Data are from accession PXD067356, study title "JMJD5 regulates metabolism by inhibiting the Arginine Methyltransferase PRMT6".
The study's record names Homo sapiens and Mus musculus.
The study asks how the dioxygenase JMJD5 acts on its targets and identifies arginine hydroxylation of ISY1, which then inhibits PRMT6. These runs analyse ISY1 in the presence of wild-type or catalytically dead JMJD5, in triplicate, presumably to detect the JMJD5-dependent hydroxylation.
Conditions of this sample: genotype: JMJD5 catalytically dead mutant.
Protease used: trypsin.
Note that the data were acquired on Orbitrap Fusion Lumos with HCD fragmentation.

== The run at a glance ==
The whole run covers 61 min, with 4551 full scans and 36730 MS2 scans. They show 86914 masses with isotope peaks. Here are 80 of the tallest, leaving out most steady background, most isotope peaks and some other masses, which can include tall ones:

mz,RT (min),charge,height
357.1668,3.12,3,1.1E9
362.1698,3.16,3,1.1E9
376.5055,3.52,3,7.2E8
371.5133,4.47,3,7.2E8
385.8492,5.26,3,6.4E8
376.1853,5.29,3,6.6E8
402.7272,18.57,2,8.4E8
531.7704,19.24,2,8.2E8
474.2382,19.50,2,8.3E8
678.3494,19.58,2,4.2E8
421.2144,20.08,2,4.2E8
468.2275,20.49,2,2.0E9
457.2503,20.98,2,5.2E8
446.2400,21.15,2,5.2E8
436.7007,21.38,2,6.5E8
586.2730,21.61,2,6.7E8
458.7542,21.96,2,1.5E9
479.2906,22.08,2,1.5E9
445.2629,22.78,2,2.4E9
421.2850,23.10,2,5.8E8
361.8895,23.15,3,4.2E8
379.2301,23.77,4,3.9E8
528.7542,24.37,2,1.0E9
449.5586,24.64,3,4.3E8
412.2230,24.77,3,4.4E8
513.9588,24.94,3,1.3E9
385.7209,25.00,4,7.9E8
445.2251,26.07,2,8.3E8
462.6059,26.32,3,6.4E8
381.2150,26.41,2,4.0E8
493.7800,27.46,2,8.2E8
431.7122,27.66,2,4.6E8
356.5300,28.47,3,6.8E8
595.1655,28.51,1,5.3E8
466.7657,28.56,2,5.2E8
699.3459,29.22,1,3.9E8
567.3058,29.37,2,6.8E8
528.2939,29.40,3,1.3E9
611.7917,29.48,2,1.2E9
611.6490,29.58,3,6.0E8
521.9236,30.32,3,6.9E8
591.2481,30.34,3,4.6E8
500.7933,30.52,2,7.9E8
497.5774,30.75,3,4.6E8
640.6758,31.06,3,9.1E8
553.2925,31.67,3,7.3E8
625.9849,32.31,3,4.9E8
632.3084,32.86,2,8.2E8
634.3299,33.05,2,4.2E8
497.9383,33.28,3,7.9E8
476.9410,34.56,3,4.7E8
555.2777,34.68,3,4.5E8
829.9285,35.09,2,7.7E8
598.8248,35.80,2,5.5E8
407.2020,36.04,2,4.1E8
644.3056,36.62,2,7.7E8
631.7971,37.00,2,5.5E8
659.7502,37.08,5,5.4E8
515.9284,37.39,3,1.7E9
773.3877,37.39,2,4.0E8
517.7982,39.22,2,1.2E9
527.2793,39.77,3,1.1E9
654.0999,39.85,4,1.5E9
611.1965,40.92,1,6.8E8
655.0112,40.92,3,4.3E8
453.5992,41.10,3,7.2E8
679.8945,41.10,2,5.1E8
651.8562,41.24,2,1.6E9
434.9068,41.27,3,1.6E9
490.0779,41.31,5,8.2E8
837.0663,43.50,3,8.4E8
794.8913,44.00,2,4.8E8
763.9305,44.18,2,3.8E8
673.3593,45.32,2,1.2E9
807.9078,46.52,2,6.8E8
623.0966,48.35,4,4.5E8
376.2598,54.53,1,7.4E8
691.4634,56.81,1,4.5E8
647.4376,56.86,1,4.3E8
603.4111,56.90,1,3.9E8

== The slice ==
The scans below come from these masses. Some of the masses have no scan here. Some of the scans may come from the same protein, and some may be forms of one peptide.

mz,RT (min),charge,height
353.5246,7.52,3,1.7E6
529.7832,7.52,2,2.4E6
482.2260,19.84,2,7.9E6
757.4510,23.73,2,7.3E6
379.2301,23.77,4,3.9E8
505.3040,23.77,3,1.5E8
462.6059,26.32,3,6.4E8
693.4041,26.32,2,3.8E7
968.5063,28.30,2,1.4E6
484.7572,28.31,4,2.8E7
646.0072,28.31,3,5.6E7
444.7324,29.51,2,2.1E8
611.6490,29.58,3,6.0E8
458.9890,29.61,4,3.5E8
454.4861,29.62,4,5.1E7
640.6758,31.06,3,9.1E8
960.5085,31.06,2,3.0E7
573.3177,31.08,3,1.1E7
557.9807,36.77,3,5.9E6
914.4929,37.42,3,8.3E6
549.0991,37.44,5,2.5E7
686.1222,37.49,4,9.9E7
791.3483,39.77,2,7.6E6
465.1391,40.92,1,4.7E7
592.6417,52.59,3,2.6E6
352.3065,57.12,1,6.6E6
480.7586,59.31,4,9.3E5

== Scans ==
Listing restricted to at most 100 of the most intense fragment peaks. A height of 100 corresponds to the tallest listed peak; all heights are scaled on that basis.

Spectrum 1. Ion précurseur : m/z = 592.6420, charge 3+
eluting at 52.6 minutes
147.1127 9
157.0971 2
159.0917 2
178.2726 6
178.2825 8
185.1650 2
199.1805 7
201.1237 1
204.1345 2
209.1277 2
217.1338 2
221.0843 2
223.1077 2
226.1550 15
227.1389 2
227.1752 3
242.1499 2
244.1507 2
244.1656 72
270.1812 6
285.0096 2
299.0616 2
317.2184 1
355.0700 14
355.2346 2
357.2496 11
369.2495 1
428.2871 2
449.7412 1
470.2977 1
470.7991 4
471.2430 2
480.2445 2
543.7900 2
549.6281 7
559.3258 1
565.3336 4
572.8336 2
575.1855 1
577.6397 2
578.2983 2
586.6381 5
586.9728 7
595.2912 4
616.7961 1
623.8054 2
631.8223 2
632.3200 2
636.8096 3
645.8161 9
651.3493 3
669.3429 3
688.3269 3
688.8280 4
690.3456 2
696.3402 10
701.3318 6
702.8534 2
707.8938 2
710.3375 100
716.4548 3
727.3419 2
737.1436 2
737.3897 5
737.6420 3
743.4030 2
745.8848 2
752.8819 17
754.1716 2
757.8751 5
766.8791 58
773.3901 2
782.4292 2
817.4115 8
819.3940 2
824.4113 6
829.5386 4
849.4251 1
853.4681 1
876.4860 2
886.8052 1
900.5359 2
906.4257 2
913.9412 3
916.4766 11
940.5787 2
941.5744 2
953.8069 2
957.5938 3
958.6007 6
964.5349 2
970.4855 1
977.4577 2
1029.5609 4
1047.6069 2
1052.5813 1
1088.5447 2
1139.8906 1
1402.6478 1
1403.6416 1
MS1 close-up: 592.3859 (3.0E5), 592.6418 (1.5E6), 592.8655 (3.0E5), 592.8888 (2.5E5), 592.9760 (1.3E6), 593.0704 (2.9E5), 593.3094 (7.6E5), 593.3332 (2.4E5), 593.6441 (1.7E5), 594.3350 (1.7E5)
Ranking:
* ERRPFLASECTELPK: secure, 99%
Protein: Pre-mRNA-splicing factor ISY1 homolog (ISY1, Q9ULR0)
Labelled peaks: 710.3375 (b12++) | 244.1656 (y2) | 766.8791 (b13++) | 226.1550 (y2-H2O) | 357.2496 (y3) | 645.8161 (b11++) | 147.1127 (y1) | 549.6281 (y14+++) | 586.9728 (precursor-NH3+++) | 701.3318 (b12-H2O++) | 586.6381 (precursor-H2O+++) | 757.8751 (b13-H2O++) | 595.2912 (b10++) | 636.8096 (b11-H2O++) | 669.3429 (b5-NH3) | 819.3940 (y7) | 906.4257 (y8) | 977.4577 (y9) | 745.8848 (y13++) | 690.3456 (y6) | 782.4292 (b6-NH3) | 227.1389 (y2-NH3) | 543.7900 (b9++) | 1403.6416 (b12-NH3 iso1) | 1402.6478 (b12-NH3) | 853.4681 (b7-NH3)

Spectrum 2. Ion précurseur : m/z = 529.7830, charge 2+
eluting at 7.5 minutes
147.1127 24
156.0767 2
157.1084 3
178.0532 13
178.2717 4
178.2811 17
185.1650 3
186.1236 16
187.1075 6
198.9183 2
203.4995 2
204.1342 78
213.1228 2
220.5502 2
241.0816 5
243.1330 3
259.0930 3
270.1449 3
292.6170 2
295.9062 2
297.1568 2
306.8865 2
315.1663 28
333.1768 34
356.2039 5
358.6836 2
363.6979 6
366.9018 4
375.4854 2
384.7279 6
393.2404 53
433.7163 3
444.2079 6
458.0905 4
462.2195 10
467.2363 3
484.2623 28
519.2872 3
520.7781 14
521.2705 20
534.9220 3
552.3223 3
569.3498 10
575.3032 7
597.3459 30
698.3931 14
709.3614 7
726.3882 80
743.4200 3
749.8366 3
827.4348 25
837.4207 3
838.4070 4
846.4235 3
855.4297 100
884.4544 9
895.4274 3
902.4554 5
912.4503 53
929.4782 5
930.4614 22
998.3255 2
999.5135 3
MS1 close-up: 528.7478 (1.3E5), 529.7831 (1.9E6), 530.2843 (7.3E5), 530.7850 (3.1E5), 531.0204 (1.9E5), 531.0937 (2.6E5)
Ranking:
* RQAQLEEGK: secure, 99%
Protein: Pre-mRNA-splicing factor ISY1 homolog (ISY1, Q9ULR0)
Labelled peaks: 855.4297 (b7) | 726.3882 (b6) | 204.1342 (y2) | 912.4503 (b8) | 333.1768 (y3) | 597.3459 (b5) | 484.2623 (b4) | 315.1663 (y3-H2O) | 827.4348 (a7) | 147.1127 (y1) | 521.2705 (precursor-NH3++) | 186.1236 (y2-H2O) | 520.7781 (precursor-H2O++) | 698.3931 (a6) | 462.2195 (y4) | 569.3498 (a5) | 884.4544 (y8-H2O) | 709.3614 (b6-NH3) | 575.3032 (y5) | 444.2079 (y4-H2O) | 363.6979 (b6++) | 187.1075 (y2-NH3) | 902.4554 (y8) | 356.2039 (b3) | 241.0816 (int. EE-H2O) | 838.4070 (b7-NH3) | 243.1330 (int. LE) | 259.0930 (int. EE) | 895.4274 (b8-NH3) | 467.2363 (b4-NH3) | 837.4207 (b7-H2O)

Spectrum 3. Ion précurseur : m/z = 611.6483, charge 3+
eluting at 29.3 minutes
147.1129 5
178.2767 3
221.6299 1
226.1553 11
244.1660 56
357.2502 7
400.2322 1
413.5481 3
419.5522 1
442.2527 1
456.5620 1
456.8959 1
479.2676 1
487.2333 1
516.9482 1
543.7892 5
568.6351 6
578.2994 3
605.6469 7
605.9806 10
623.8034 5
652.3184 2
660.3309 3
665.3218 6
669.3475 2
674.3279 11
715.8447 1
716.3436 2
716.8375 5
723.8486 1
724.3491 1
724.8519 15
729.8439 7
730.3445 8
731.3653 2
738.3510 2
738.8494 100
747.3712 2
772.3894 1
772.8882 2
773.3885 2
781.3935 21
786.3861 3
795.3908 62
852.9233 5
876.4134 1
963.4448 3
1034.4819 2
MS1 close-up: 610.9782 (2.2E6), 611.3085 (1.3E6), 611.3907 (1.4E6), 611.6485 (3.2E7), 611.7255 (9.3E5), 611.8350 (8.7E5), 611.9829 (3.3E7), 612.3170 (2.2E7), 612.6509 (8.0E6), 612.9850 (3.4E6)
Against scan 1, this peptide measures about 57.02 Da heavier. The peaks in common include scan 1's b9++, y1, y2 and y3. Shifted by that mass, divided by the ion's charge: that scan's b10++ to 623.8034, b11++ to 674.3279, b12++ to 738.8494, b13++ to 795.3908, y6 to 747.3712.
Ranking:
* ERRPFLASEC[+57.0215]TELPK: secure, 99%
Protein: Pre-mRNA-splicing factor ISY1 homolog (ISY1, Q9ULR0)
Labelled peaks: 738.8494 (b12++) | 795.3908 (b13++) | 244.1660 (y2) | 674.3279 (b11++) | 226.1553 (y2-H2O) | 605.9806 (precursor-H2O+++ iso1) | 730.3445 (y6-NH3) | 605.6469 (precursor-H2O+++) | 357.2502 (y3) | 729.8439 (b12-H2O++) | 568.6351 (y14+++) | 665.3218 (b11-H2O++) | 147.1129 (y1) | 543.7892 (b9++) | 623.8034 (b10++) | 963.4448 (y8) | 786.3861 (b13-H2O++) | 669.3475 (b5-NH3) | 1034.4819 (y9) | 747.3712 (y6) | 479.2676 (b8++) | 442.2527 (b3) | 400.2322 (b6++) | 876.4134 (y7) | 221.6299 (b3++)

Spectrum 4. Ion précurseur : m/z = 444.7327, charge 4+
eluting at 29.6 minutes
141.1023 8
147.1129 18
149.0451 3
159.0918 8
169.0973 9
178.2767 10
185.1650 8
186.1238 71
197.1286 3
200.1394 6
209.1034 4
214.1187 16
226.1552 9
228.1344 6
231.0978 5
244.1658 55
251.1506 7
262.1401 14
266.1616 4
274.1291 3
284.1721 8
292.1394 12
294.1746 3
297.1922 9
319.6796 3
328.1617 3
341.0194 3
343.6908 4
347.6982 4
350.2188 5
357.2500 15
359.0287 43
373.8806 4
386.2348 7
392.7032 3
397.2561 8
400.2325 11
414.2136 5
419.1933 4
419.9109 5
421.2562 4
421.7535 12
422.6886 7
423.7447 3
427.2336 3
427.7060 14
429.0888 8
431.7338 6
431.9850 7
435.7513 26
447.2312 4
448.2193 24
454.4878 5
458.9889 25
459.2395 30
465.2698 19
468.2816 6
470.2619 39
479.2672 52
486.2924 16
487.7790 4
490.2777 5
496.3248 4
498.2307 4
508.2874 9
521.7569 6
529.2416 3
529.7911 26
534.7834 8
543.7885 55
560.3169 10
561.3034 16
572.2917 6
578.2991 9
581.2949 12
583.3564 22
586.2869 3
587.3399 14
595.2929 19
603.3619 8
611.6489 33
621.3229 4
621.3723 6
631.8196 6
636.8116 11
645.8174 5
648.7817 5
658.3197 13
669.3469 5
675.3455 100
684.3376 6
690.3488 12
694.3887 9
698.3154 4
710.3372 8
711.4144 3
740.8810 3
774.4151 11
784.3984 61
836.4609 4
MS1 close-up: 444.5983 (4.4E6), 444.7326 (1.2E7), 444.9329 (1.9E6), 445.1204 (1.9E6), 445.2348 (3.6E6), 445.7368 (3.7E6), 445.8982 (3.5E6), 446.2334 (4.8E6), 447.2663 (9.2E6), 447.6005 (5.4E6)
The same neutral mass as scan 1, at another charge, but 23 min earlier. Recurring here: scan 1's b9++, b10++, b11++, b12++, y1, y2, y3 and y6.
Ranking:
* ERRPFLASECTELPK: secure, 99%
Protein: Pre-mRNA-splicing factor ISY1 homolog (ISY1, Q9ULR0)
Labelled peaks: 244.1658 (y2) | 543.7885 (b9++) | 479.2672 (b8++) | 470.2619 (b8-H2O++) | 435.7513 (b7++) | 595.2929 (b10++) | 147.1129 (y1) | 486.2924 (y4) | 357.2500 (y3) | 587.3399 (y5) | 690.3488 (y6) | 400.2325 (b6++) | 636.8116 (b11-H2O++) | 226.1552 (y2-H2O) | 710.3372 (b12++) | 534.7834 (b9-H2O++) | 468.2816 (y4-H2O) | 645.8174 (b11++) | 669.3469 (b5-NH3) | 343.6908 (b5++) | 427.2336 (b7-NH3++) | 294.1746 (y5++) | 586.2869 (b10-H2O++)

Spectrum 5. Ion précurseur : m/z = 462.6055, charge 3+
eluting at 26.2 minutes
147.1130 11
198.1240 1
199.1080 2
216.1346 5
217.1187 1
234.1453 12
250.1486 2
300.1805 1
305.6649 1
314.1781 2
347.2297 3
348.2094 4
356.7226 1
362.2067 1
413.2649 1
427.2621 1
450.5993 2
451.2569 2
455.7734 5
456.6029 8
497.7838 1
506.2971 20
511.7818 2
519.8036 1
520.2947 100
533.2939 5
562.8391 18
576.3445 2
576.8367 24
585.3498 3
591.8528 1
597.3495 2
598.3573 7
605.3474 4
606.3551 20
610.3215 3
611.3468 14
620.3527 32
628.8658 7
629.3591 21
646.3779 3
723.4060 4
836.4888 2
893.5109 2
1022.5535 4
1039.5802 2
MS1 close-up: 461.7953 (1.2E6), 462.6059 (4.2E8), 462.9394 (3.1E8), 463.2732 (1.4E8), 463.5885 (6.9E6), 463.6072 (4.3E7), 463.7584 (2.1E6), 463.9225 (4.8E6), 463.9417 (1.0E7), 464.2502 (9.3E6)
Ranking:
* WRRQIIGEISK: secure, 99%
Protein: Pre-mRNA-splicing factor ISY1 homolog (ISY1, Q9ULR0)
Labelled peaks: 520.2947 (b8++) | 620.3527 (b10++) | 576.8367 (b9++) | 611.3468 (b10-H2O++) | 234.1453 (y2) | 147.1130 (y1) | 456.6029 (precursor-H2O+++) | 455.7734 (b7++) | 216.1346 (y2-H2O) | 533.2939 (y5) | 1022.5535 (b8-NH3) | 723.4060 (b5-NH3) | 347.2297 (y3) | 646.3779 (y6) | 610.3215 (b4-NH3) | 511.7818 (b8-NH3++) | 836.4888 (b6-NH3) | 250.1486 (b3++) | 314.1781 (b4++) | 1039.5802 (b8) | 893.5109 (b7-NH3) | 427.2621 (b6++) | 305.6649 (b4-NH3++) | 362.2067 (b5-NH3++) | 591.8528 (y10-NH3++) | 217.1187 (y2-NH3)

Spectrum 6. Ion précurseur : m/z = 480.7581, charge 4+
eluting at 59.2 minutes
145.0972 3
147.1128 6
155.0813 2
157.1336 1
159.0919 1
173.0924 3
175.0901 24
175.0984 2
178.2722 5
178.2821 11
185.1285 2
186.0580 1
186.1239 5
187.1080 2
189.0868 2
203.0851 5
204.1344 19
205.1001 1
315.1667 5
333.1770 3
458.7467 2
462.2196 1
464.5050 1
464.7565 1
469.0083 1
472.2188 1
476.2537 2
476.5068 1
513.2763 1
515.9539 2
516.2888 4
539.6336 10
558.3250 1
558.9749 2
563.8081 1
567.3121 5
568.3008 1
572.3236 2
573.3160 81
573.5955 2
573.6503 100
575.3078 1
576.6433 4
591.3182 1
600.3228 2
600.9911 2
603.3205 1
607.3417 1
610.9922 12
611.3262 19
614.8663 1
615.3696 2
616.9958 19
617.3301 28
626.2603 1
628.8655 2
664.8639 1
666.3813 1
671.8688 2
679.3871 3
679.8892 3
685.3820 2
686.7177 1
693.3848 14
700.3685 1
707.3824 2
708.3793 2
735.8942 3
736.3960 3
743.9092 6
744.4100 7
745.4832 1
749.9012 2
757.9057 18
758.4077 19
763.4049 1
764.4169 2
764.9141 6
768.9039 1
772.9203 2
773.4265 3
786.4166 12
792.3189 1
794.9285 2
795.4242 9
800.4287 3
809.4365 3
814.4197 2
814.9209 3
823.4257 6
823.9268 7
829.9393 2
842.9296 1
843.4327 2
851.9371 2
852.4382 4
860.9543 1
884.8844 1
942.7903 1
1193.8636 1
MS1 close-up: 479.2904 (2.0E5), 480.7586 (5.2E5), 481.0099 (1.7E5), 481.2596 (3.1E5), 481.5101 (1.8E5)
Compared with scan 2, this peptide measures about 861.45 Da heavier. The peaks in common include scan 2's y1, y2, y3, y4 and y5.
Ranking:
* AMTALARFRQAQLEEGK: secure, 99%
Protein: Pre-mRNA-splicing factor ISY1 homolog (ISY1, Q9ULR0)
Labelled peaks: 573.6503 (y15+++ iso1) | 573.3160 (y15+++) | 617.3301 (y16+++ iso1) | 175.0901 (a2) | 204.1344 (y2) | 616.9958 (y16+++) | 539.6336 (y14+++) | 764.9141 (y13-NH3++) | 147.1128 (y1) | 203.0851 (b2) | 315.1667 (y3-H2O) | 186.1239 (y2-H2O) | 516.2888 (y13+++ iso1) | 333.1770 (y3) | 800.4287 (y14-NH3++) | 773.4265 (y13++) | 708.3793 (y12-NH3++) | 515.9539 (y13+++) | 600.3228 (b11-H2O++) | 764.4169 (y13-H2O++) | 187.1080 (y2-NH3) | 476.2537 (precursor-H2O++++) | 575.3078 (y5) | 476.5068 (precursor-NH3++++) | 462.2196 (y4) | 603.3205 (y10++)

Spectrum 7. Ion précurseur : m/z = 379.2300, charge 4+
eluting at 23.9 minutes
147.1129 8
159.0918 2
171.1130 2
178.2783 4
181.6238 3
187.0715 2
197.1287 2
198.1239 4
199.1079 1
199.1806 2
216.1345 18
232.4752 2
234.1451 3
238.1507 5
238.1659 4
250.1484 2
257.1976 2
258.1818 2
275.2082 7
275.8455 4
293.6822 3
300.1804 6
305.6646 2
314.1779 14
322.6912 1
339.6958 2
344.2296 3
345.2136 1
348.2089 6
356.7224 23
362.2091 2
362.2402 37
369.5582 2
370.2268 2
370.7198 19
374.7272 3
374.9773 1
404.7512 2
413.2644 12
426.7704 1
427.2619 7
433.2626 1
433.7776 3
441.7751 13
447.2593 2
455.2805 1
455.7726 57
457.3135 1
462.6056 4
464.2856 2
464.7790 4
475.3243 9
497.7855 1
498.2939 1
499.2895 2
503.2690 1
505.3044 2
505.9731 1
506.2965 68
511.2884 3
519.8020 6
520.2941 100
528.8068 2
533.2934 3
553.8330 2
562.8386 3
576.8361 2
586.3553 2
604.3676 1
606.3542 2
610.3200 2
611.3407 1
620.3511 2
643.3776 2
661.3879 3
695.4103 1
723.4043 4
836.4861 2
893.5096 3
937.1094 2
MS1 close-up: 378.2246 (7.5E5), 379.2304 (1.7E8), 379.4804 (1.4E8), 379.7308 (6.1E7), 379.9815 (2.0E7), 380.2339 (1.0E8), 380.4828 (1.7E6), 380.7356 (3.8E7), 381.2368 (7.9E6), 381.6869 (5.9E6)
Relative to scan 5, this peptide measures about 128.10 Da heavier. Shared peaks include scan 5's b3++, b4++, b6++, b7++, b8++, b9++, b10++ and y1. Moved by the same mass: scan 5's y2 to 362.2402 (y3 here), y3 to 475.3243 (y4 here), y5 to 661.3879 (y6 here).
Ranking:
* WRRQIIGEISKK: secure, 99%
Protein: Pre-mRNA-splicing factor ISY1 homolog (ISY1, Q9ULR0)
Labelled peaks: 520.2941 (b8++) | 455.7726 (b7++) | 362.2402 (y3) | 370.7198 (b5++) | 216.1345 (int. SK) | 314.1779 (b4++) | 475.3243 (y4) | 147.1129 (y1) | 275.2082 (y2) | 427.2619 (b6++) | 723.4043 (b5-NH3) | 238.1659 (y4++) | 198.1239 (int. SK-H2O) | 374.7272 (precursor-H2O++++) | 661.3879 (y6) | 893.5096 (b7-NH3) | 511.2884 (b8-H2O++) | 181.6238 (y3++) | 344.2296 (y3-H2O) | 293.6822 (y5-H2O++) | 610.3200 (b4-NH3) | 576.8361 (b9++) | 643.3776 (y6-H2O) | 250.1484 (b3++) | 836.4861 (b6-NH3) | 447.2593 (b7-NH3++) | 187.0715 (int. GE) | 305.6646 (b4-NH3++) | 499.2895 (b3) | 362.2091 (b5-NH3++) | 505.3044 (precursor+++) | 171.1130 (int. IG) | 257.1976 (y2-H2O) | 258.1818 (y2-NH3) | 620.3511 (b10++) | 159.0918 (immonium W) | 374.9773 (precursor-NH3++++) | 604.3676 (y5) | 345.2136 (y3-NH3) | 457.3135 (y4-H2O) | 611.3407 (b10-H2O++)

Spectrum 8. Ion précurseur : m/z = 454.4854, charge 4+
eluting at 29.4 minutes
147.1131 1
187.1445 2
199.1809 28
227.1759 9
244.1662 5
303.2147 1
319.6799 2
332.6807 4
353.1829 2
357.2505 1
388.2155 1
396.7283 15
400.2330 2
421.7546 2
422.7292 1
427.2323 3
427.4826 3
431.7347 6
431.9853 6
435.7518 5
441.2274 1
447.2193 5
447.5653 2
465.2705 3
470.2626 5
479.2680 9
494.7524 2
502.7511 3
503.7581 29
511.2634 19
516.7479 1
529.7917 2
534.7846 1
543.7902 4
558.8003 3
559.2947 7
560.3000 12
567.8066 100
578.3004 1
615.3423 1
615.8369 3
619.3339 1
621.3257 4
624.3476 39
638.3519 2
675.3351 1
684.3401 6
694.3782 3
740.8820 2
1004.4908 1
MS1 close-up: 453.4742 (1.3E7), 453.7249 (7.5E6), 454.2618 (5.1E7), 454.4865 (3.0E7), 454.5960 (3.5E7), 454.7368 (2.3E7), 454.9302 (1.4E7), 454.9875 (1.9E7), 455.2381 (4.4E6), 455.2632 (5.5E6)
Ranking: unassigned

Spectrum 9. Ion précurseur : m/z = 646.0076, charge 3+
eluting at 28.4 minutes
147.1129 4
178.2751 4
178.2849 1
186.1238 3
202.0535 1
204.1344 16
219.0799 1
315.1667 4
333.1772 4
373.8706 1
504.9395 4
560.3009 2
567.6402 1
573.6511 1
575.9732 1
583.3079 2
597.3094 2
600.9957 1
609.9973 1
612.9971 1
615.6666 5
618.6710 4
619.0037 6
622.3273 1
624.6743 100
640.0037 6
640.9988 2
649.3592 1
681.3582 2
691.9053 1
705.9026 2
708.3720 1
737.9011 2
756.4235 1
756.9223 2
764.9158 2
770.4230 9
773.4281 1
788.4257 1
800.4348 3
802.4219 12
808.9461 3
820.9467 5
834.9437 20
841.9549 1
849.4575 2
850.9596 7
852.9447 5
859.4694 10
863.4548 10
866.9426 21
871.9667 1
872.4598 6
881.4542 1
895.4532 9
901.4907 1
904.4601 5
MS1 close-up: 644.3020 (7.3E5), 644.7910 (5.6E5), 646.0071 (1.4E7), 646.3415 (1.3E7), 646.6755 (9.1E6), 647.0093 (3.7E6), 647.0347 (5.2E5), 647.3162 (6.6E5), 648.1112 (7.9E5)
Against scan 6, the neutral mass is about 16.00 Da heavier. Recurring here: scan 6's y1, y2, y3 and y13++. Moved by the same mass, divided by the ion's charge: that scan's b2 to 219.0799, y16+++ to 622.3273.
Ranking:
* AM[+15.9949]TALARFRQAQLEEGK: secure, 99%
Protein: Pre-mRNA-splicing factor ISY1 homolog (ISY1, Q9ULR0)
Labelled peaks: 624.6743 (precursor-CH4SO+++) | 866.9426 (b15++) | 204.1344 (y2) | 802.4219 (b14++) | 859.4694 (y15++) | 895.4532 (b16++) | 850.9596 (y15-NH3++) | 640.0037 (precursor-H2O+++) | 333.1772 (y3) | 147.1129 (y1) | 315.1667 (y3-H2O) | 800.4348 (y14-NH3++) | 808.9461 (y14++) | 186.1238 (y2-H2O) | 737.9011 (b13++) | 764.9158 (y13-NH3++) | 681.3582 (b12++) | 773.4281 (y13++) | 622.3273 (y16+++) | 219.0799 (b2) | 708.3720 (y12-NH3++)

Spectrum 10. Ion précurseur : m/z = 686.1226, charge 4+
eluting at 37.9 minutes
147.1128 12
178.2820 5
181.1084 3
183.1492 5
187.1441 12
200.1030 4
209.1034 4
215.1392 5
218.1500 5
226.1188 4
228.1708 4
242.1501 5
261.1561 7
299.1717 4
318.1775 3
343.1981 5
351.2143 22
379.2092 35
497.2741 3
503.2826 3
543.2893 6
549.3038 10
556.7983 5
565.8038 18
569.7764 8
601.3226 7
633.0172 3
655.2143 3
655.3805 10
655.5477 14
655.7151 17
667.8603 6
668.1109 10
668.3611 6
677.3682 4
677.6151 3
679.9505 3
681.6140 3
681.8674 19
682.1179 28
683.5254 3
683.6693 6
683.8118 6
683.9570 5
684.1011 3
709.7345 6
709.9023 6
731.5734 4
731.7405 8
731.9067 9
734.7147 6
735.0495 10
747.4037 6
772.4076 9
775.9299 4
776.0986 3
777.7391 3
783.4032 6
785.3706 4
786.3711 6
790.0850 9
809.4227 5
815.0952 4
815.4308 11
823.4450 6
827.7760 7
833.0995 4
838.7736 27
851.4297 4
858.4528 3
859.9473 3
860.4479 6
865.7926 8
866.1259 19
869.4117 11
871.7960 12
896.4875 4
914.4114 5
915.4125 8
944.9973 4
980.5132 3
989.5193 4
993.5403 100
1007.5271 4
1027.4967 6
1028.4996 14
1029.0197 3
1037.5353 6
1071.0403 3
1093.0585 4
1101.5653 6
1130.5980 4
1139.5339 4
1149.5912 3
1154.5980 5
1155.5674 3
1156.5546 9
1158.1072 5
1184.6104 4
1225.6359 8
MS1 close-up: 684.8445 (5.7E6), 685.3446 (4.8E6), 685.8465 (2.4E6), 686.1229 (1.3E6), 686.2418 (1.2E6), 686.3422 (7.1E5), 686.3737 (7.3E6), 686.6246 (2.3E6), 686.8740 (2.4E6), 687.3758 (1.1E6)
Ranking:
* KVAQIQNAGLGEFRIRDLNDEINK: secure, 99%
Protein: Pre-mRNA-splicing factor ISY1 homolog (ISY1, Q9ULR0)
Labelled peaks: 682.1179 (precursor-NH3++++ iso1) | 838.7736 (y22+++) | 681.8674 (precursor-NH3++++) | 866.1259 (b23+++ iso1) | 871.7960 (y23+++) | 147.1128 (y1) | 815.4308 (y21+++ iso1) | 735.0495 (y19+++ iso1) | 772.4076 (y20+++) | 790.0850 (b21+++) | 865.7926 (b23+++) | 827.7760 (b22+++) | 261.1561 (y2) | 860.4479 (y14++ iso1) | 1037.5353 (y18++) | 1101.5653 (y19++) | 734.7147 (y19+++) | 242.1501 (int. AGL) | 1158.1072 (y20++) | 944.9973 (y16++) | 815.0952 (y21+++) | 299.1717 (int. VAQ) | 228.1708 (b2) | 1093.0585 (y19-NH3++) | 851.4297 (y14-NH3++) | 1029.0197 (y18-NH3++) | 859.9473 (y14++) | 1149.5912 (y20-NH3++) | 681.6140 (precursor-H2O++++) | 503.2826 (y4) | 980.5132 (y17++) | 633.0172 (b17+++)

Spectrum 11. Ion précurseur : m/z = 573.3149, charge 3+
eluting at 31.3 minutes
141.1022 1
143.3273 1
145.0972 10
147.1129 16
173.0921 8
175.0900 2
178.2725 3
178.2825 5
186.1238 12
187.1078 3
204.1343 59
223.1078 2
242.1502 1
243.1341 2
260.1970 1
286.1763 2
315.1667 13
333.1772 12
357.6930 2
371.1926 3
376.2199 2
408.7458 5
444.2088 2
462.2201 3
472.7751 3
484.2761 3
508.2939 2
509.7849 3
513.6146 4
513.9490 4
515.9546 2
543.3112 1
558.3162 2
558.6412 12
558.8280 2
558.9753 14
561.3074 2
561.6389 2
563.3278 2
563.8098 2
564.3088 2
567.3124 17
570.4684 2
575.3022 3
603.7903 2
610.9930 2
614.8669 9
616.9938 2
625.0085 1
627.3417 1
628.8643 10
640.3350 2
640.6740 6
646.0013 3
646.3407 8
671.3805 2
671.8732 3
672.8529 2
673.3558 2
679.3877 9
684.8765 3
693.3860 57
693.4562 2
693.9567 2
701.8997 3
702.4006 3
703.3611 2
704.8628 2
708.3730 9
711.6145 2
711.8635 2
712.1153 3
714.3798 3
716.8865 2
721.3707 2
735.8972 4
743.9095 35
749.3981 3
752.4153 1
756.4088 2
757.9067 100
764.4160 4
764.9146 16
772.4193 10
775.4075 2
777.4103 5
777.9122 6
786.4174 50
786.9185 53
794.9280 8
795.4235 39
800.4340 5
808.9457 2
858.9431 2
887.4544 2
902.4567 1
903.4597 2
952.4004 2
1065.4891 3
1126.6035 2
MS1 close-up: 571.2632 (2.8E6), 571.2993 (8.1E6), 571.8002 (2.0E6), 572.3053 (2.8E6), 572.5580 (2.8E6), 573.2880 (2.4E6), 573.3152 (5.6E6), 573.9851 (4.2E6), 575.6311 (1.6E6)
Compared with scan 6, the neutral mass is about 202.08 Da lighter. Shared peaks include scan 6's y1, y2, y3, y4, y5 and y13+++.
Ranking:
* TALARFRQAQLEEGK: secure, 99%
Protein: Pre-mRNA-splicing factor ISY1 homolog (ISY1, Q9ULR0)
Labelled peaks: 757.9067 (b13++) | 204.1343 (y2) | 693.3860 (b12++) | 786.9185 (b14++ iso1) | 786.4174 (b14++) | 567.3124 (precursor-H2O+++) | 764.9146 (y13-NH3++) | 147.1129 (y1) | 315.1667 (y3-H2O) | 186.1238 (y2-H2O) | 333.1772 (y3) | 145.0972 (a2) | 628.8643 (b11++) | 708.3730 (y12-NH3++) | 173.0921 (b2) | 777.9122 (b14-NH3++) | 408.7458 (b7++) | 800.4340 (y14-NH3++) | 777.4103 (b14-H2O++) | 764.4160 (y13-H2O++) | 749.3981 (b13-NH3++) | 187.1078 (y2-NH3) | 371.1926 (int. QLE) | 684.8765 (b12-NH3++) | 462.2201 (y4) | 575.3022 (y5) | 472.7751 (b8++) | 673.3558 (y11-NH3++ iso1) | 808.9457 (y14++) | 243.1341 (int. LE) | 716.8865 (y12++) | 515.9546 (y13+++) | 564.3088 (b10-NH3++ iso1) | 1126.6035 (b10-NH3) | 672.8529 (y11-NH3++) | 508.2939 (b9++) | 286.1763 (b3) | 703.3611 (y6) | 444.2088 (y4-H2O) | 563.8098 (b10-NH3++) | 903.4597 (y8 iso1) | 902.4567 (y8) | 242.1502 (int. QL)

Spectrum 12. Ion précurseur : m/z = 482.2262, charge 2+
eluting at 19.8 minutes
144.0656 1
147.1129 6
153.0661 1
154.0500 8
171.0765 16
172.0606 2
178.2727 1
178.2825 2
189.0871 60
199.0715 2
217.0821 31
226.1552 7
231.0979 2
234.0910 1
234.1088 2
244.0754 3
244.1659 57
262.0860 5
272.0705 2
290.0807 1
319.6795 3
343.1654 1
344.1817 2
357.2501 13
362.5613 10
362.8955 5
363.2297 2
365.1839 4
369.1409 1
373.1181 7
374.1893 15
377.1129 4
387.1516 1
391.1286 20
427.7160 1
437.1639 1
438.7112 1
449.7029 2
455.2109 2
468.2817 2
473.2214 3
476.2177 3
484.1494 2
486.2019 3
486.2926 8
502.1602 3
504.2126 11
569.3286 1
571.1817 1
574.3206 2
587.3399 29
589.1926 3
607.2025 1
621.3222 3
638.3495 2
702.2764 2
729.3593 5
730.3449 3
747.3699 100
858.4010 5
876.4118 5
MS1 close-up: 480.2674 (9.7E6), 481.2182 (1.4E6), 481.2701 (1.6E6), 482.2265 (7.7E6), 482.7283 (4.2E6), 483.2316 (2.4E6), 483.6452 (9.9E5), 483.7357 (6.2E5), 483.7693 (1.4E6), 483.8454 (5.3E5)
Relative to scan 4, the neutral mass is about 812.46 Da lighter. The peaks in common include that scan's y1, y2, y3, y4 and y5.
Ranking:
* SEC[+57.0215]TELPK: secure, 99%
Protein: Pre-mRNA-splicing factor ISY1 homolog (ISY1, Q9ULR0)
Labelled peaks: 747.3699 (y6) | 189.0871 (a2) | 244.1659 (y2) | 217.0821 (b2) | 587.3399 (y5) | 391.1286 (int. EC[+57.0215]T) | 374.1893 (y6++) | 357.2501 (y3) | 504.2126 (int. C[+57.0215]TEL) | 486.2926 (y4) | 373.1181 (int. EC[+57.0215]T-H2O) | 226.1552 (y2-H2O) | 147.1129 (y1) | 858.4010 (y7-H2O) | 876.4118 (y7) | 262.0860 (int. C[+57.0215]T) | 729.3593 (y6-H2O) | 365.1839 (y6-H2O++) | 377.1129 (b3) | 589.1926 (b5-H2O) | 730.3449 (y6-NH3) | 473.2214 (precursor-H2O++) | 244.0754 (int. C[+57.0215]T-H2O) | 199.0715 (b2-H2O) | 468.2817 (y4-H2O) | 231.0979 (int. TE) | 344.1817 (int. TEL) | 272.0705 (int. EC[+57.0215]-H2O) | 702.2764 (b6-H2O) | 438.7112 (y7++) | 607.2025 (b5) | 234.0910 (int. C[+57.0215]T-CO) | 569.3286 (y5-H2O) | 290.0807 (int. EC[+57.0215])

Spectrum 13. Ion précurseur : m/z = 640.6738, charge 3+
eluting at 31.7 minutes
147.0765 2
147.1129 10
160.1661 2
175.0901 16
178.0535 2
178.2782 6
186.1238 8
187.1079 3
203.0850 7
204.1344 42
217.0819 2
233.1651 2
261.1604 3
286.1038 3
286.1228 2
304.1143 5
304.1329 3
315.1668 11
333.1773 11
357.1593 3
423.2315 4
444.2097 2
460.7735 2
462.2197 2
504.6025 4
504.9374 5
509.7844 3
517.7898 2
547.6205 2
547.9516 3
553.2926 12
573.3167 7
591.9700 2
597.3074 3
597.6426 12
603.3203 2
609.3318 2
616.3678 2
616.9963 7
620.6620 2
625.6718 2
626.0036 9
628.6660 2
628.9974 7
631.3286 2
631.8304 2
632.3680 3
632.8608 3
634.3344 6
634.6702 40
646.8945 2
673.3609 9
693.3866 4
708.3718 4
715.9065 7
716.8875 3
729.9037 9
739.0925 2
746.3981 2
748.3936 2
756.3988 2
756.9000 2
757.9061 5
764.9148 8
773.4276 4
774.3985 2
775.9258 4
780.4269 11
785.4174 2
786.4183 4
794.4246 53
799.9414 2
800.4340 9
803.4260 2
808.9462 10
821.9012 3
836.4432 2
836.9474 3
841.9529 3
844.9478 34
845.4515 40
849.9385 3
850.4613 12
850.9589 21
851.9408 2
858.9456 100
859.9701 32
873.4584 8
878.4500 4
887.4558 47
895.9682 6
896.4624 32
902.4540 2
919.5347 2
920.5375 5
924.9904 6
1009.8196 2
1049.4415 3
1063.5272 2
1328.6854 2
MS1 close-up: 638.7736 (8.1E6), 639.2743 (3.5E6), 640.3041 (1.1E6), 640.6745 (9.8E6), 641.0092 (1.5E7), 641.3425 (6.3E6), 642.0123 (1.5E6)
The same neutral mass as scan 6, at another charge, but 27 min earlier. Recurring here: that scan's y1, y2, y3, y4, y10++, y13++, y15+++ and y16+++.
Ranking:
* AMTALARFRQAQLEEGK: secure, 99%
Protein: Pre-mRNA-splicing factor ISY1 homolog (ISY1, Q9ULR0)
Labelled peaks: 858.9456 (b15++) | 794.4246 (b14++) | 887.4558 (b16++) | 204.1344 (y2) | 634.6702 (precursor-H2O+++) | 850.9589 (y15-NH3++) | 175.0901 (a2) | 850.4613 (y15-H2O++) | 333.1773 (y3) | 315.1668 (y3-H2O) | 147.1129 (y1) | 808.9462 (y14++) | 729.9037 (b13++) | 673.3609 (b12++) | 800.4340 (y14-NH3++) | 186.1238 (y2-H2O) | 764.9148 (y13-NH3++) | 573.3167 (y15+++) | 203.0850 (b2) | 616.9963 (y16+++) | 924.9904 (y16++) | 878.4500 (b16-H2O++) | 773.4276 (y13++) | 708.3718 (y12-NH3++) | 509.7844 (b9++) | 304.1329 (b3) | 187.1079 (y2-NH3) | 716.8875 (y12++) | 849.9385 (b15-H2O++) | 357.1593 (b4-H2O) | 609.3318 (b11++) | 774.3985 (y7) | 462.2197 (y4) | 902.4540 (y8) | 444.2097 (y4-H2O) | 1328.6854 (b12-NH3) | 603.3203 (y10++) | 799.9414 (y14-H2O++) | 785.4174 (b14-H2O++) | 286.1228 (b3-H2O)

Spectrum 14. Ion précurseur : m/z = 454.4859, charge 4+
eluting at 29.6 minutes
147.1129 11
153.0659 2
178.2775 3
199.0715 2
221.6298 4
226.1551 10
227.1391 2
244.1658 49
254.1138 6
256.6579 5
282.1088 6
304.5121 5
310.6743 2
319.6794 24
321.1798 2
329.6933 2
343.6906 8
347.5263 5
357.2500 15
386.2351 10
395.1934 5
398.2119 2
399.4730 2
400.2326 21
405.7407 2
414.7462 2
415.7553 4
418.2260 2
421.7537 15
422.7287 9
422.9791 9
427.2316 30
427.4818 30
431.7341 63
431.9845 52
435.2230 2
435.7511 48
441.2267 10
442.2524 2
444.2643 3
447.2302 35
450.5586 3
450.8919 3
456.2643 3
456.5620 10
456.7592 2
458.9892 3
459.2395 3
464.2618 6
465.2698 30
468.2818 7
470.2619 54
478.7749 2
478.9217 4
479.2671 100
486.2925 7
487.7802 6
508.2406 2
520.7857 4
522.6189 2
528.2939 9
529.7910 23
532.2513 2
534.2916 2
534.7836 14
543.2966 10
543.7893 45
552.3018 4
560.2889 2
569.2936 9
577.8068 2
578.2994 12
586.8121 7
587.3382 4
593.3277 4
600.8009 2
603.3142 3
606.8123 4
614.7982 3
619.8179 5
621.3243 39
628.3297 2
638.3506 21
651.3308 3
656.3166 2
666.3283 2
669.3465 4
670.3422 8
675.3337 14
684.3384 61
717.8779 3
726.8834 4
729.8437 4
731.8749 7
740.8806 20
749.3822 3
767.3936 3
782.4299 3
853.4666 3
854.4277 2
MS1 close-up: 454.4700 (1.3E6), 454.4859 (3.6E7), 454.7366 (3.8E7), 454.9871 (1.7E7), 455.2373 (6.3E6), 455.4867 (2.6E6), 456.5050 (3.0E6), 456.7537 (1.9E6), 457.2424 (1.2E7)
Against scan 3, the neutral mass is about 18.01 Da lighter. Shared peaks include scan 3's b3, b3++, b6++, y1, y2 and y3. Moved by the same mass, divided by the ion's charge: scan 3's b8++ to 470.2619, b9++ to 534.7836, b10++ to 614.7982, b12++ to 729.8437.
Ranking:
* ERRPFLAS[-18.0106]EC[+57.0215]TELPK: uncertain, 55%
* ERRPFLASE[-18.0106]C[+57.0215]TELPK: outside chance, 35%
Localization is not certain.
Protein: Pre-mRNA-splicing factor ISY1 homolog (ISY1, Q9ULR0)
Labelled peaks for the first candidate: 470.2619 (b8++) | 244.1658 (y2) | 435.7511 (b7++) | 400.2326 (b6++) | 357.2500 (y3) | 534.7836 (b9++) | 147.1129 (y1) | 226.1551 (y2-H2O) | 343.6906 (b5++) | 486.2925 (y4) | 468.2818 (y4-H2O) | 587.3382 (y5) | 669.3465 (b5-NH3) | 729.8437 (b12++) | 221.6298 (b3++) | 853.4666 (b7-NH3) | 614.7982 (b10++) | 782.4299 (b6-NH3) | 227.1391 (y2-NH3) | 442.2524 (b3) | 656.3166 (b11-H2O++)

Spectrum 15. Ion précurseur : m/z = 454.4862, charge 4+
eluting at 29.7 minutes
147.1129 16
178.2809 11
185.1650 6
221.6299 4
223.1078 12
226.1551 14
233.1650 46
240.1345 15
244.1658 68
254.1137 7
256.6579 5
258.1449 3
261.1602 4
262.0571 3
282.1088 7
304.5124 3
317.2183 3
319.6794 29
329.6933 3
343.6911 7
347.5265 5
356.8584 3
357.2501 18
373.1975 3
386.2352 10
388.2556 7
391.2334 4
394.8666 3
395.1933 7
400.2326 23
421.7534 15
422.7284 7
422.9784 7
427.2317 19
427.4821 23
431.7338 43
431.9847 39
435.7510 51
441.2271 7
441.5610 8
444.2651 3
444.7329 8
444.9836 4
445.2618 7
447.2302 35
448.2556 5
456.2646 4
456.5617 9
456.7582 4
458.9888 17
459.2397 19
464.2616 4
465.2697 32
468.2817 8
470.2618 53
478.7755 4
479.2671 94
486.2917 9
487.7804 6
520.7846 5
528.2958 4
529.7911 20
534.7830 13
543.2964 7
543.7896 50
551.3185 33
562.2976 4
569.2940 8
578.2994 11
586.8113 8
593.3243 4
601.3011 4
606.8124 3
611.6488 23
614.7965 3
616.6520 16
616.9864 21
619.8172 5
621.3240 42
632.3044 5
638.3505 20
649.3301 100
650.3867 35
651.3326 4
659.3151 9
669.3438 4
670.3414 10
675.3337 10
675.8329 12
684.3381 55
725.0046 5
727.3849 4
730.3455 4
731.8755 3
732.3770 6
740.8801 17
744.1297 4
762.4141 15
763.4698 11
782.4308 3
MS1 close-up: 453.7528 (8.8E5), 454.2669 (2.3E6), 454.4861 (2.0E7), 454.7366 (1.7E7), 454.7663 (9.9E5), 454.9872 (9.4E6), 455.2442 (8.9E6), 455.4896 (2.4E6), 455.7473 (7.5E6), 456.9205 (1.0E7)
Ranking:
* ERRPFLAS[-18.0106]EC[+57.0215]TELPK: uncertain, 45%
* ERRPFLASE[-18.0106]C[+57.0215]TELPK: outside chance, 25%
* ERRPFLASEC[+57.0215]T[-18.0106]ELPK: outside chance, 15%
Localization is not certain.
Protein: Pre-mRNA-splicing factor ISY1 homolog (ISY1, Q9ULR0)
Labelled peaks for the first candidate: 244.1658 (y2) | 470.2618 (b8++) | 435.7510 (b7++) | 400.2326 (b6++) | 357.2501 (y3) | 147.1129 (y1) | 226.1551 (y2-H2O) | 534.7830 (b9++) | 486.2917 (y4) | 468.2817 (y4-H2O) | 343.6911 (b5++) | 669.3438 (b5-NH3) | 221.6299 (b3++) | 730.3455 (y6-NH3) | 356.8584 (b9+++) | 614.7965 (b10++) | 782.4308 (b6-NH3)

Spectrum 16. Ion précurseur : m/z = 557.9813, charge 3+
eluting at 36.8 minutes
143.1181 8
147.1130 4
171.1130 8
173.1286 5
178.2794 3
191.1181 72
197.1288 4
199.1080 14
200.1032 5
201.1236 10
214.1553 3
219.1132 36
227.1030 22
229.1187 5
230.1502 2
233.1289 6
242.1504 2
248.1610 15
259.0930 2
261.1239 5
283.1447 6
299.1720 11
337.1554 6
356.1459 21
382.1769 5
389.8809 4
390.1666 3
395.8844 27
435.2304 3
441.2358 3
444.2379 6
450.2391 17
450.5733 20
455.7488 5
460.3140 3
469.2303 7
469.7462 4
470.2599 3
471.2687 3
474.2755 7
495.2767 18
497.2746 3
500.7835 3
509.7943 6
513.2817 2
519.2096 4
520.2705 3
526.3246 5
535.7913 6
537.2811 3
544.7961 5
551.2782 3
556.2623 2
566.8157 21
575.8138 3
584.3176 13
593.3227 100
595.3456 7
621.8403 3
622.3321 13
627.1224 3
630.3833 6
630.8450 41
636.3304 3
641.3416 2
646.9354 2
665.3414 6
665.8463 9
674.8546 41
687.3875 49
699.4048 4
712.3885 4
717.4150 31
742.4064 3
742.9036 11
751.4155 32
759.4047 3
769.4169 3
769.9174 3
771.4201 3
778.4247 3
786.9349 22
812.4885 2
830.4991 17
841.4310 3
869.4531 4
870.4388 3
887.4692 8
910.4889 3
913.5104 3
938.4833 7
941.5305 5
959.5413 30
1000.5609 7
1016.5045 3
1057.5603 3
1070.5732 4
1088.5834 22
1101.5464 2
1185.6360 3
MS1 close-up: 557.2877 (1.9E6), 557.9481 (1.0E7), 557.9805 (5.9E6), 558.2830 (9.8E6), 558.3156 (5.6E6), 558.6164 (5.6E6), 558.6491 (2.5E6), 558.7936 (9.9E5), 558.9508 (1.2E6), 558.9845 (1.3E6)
Ranking:
* VAQIQNAGLGEFRIR: secure, 98%
Protein: Pre-mRNA-splicing factor ISY1 homolog (ISY1, Q9ULR0)
Labelled peaks: 687.3875 (y12++) | 630.8450 (y11++) | 751.4155 (y13++) | 786.9349 (y14++) | 566.8157 (y10++) | 622.3321 (y11-NH3++) | 742.9036 (y13-NH3++) | 299.1720 (b3) | 143.1181 (a2) | 171.1130 (b2) | 474.2755 (y8++) | 1000.5609 (y9-H2O) | 509.7943 (y9++) | 621.8403 (y11-H2O++) | 500.7835 (y9-H2O++) | 778.4247 (y14-NH3++) | 742.4064 (y13-H2O++) | 242.1504 (int. AGL)

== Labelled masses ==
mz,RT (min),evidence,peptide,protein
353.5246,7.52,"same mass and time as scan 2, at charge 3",RQAQLEEGK,ISY1
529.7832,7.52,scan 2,RQAQLEEGK,ISY1
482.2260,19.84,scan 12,SEC[+57.0215]TELPK,ISY1
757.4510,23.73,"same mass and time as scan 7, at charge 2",WRRQIIGEISKK,ISY1
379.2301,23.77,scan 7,WRRQIIGEISKK,ISY1
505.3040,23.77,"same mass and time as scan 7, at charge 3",WRRQIIGEISKK,ISY1
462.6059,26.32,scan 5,WRRQIIGEISK,ISY1
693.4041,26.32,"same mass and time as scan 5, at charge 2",WRRQIIGEISK,ISY1
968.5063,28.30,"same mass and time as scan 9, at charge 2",AM[+15.9949]TALARFRQAQLEEGK,ISY1
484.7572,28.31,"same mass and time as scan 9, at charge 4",AM[+15.9949]TALARFRQAQLEEGK,ISY1
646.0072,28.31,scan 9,AM[+15.9949]TALARFRQAQLEEGK,ISY1
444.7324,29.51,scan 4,ERRPFLASECTELPK,ISY1
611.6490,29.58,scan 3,ERRPFLASEC[+57.0215]TELPK,ISY1
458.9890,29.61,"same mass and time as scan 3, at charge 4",ERRPFLASEC[+57.0215]TELPK,ISY1
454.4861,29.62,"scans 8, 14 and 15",ERRPFLAS[-18.0106]EC[+57.0215]TELPK (site uncertain),ISY1
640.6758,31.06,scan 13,AMTALARFRQAQLEEGK,ISY1
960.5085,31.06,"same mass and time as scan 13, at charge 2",AMTALARFRQAQLEEGK,ISY1
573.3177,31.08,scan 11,TALARFRQAQLEEGK,ISY1
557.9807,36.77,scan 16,VAQIQNAGLGEFRIR,ISY1
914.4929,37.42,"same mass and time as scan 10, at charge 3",KVAQIQNAGLGEFRIRDLNDEINK,ISY1
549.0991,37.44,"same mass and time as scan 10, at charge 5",KVAQIQNAGLGEFRIRDLNDEINK,ISY1
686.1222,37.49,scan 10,KVAQIQNAGLGEFRIRDLNDEINK,ISY1
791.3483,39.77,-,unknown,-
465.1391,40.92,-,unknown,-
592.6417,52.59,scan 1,ERRPFLASECTELPK,ISY1
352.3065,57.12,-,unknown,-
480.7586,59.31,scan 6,AMTALARFRQAQLEEGK,ISY1

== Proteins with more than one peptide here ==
- Scans 1, 2, 3, 4, 5, 6, 7, 9, 10, 11, 12, 13, 14, 15 and 16: 9 peptides of Pre-mRNA-splicing factor ISY1 homolog (ISY1, Q9ULR0). These scans cover residues 8-24, 27-41 and 45-79 of its 285 residues.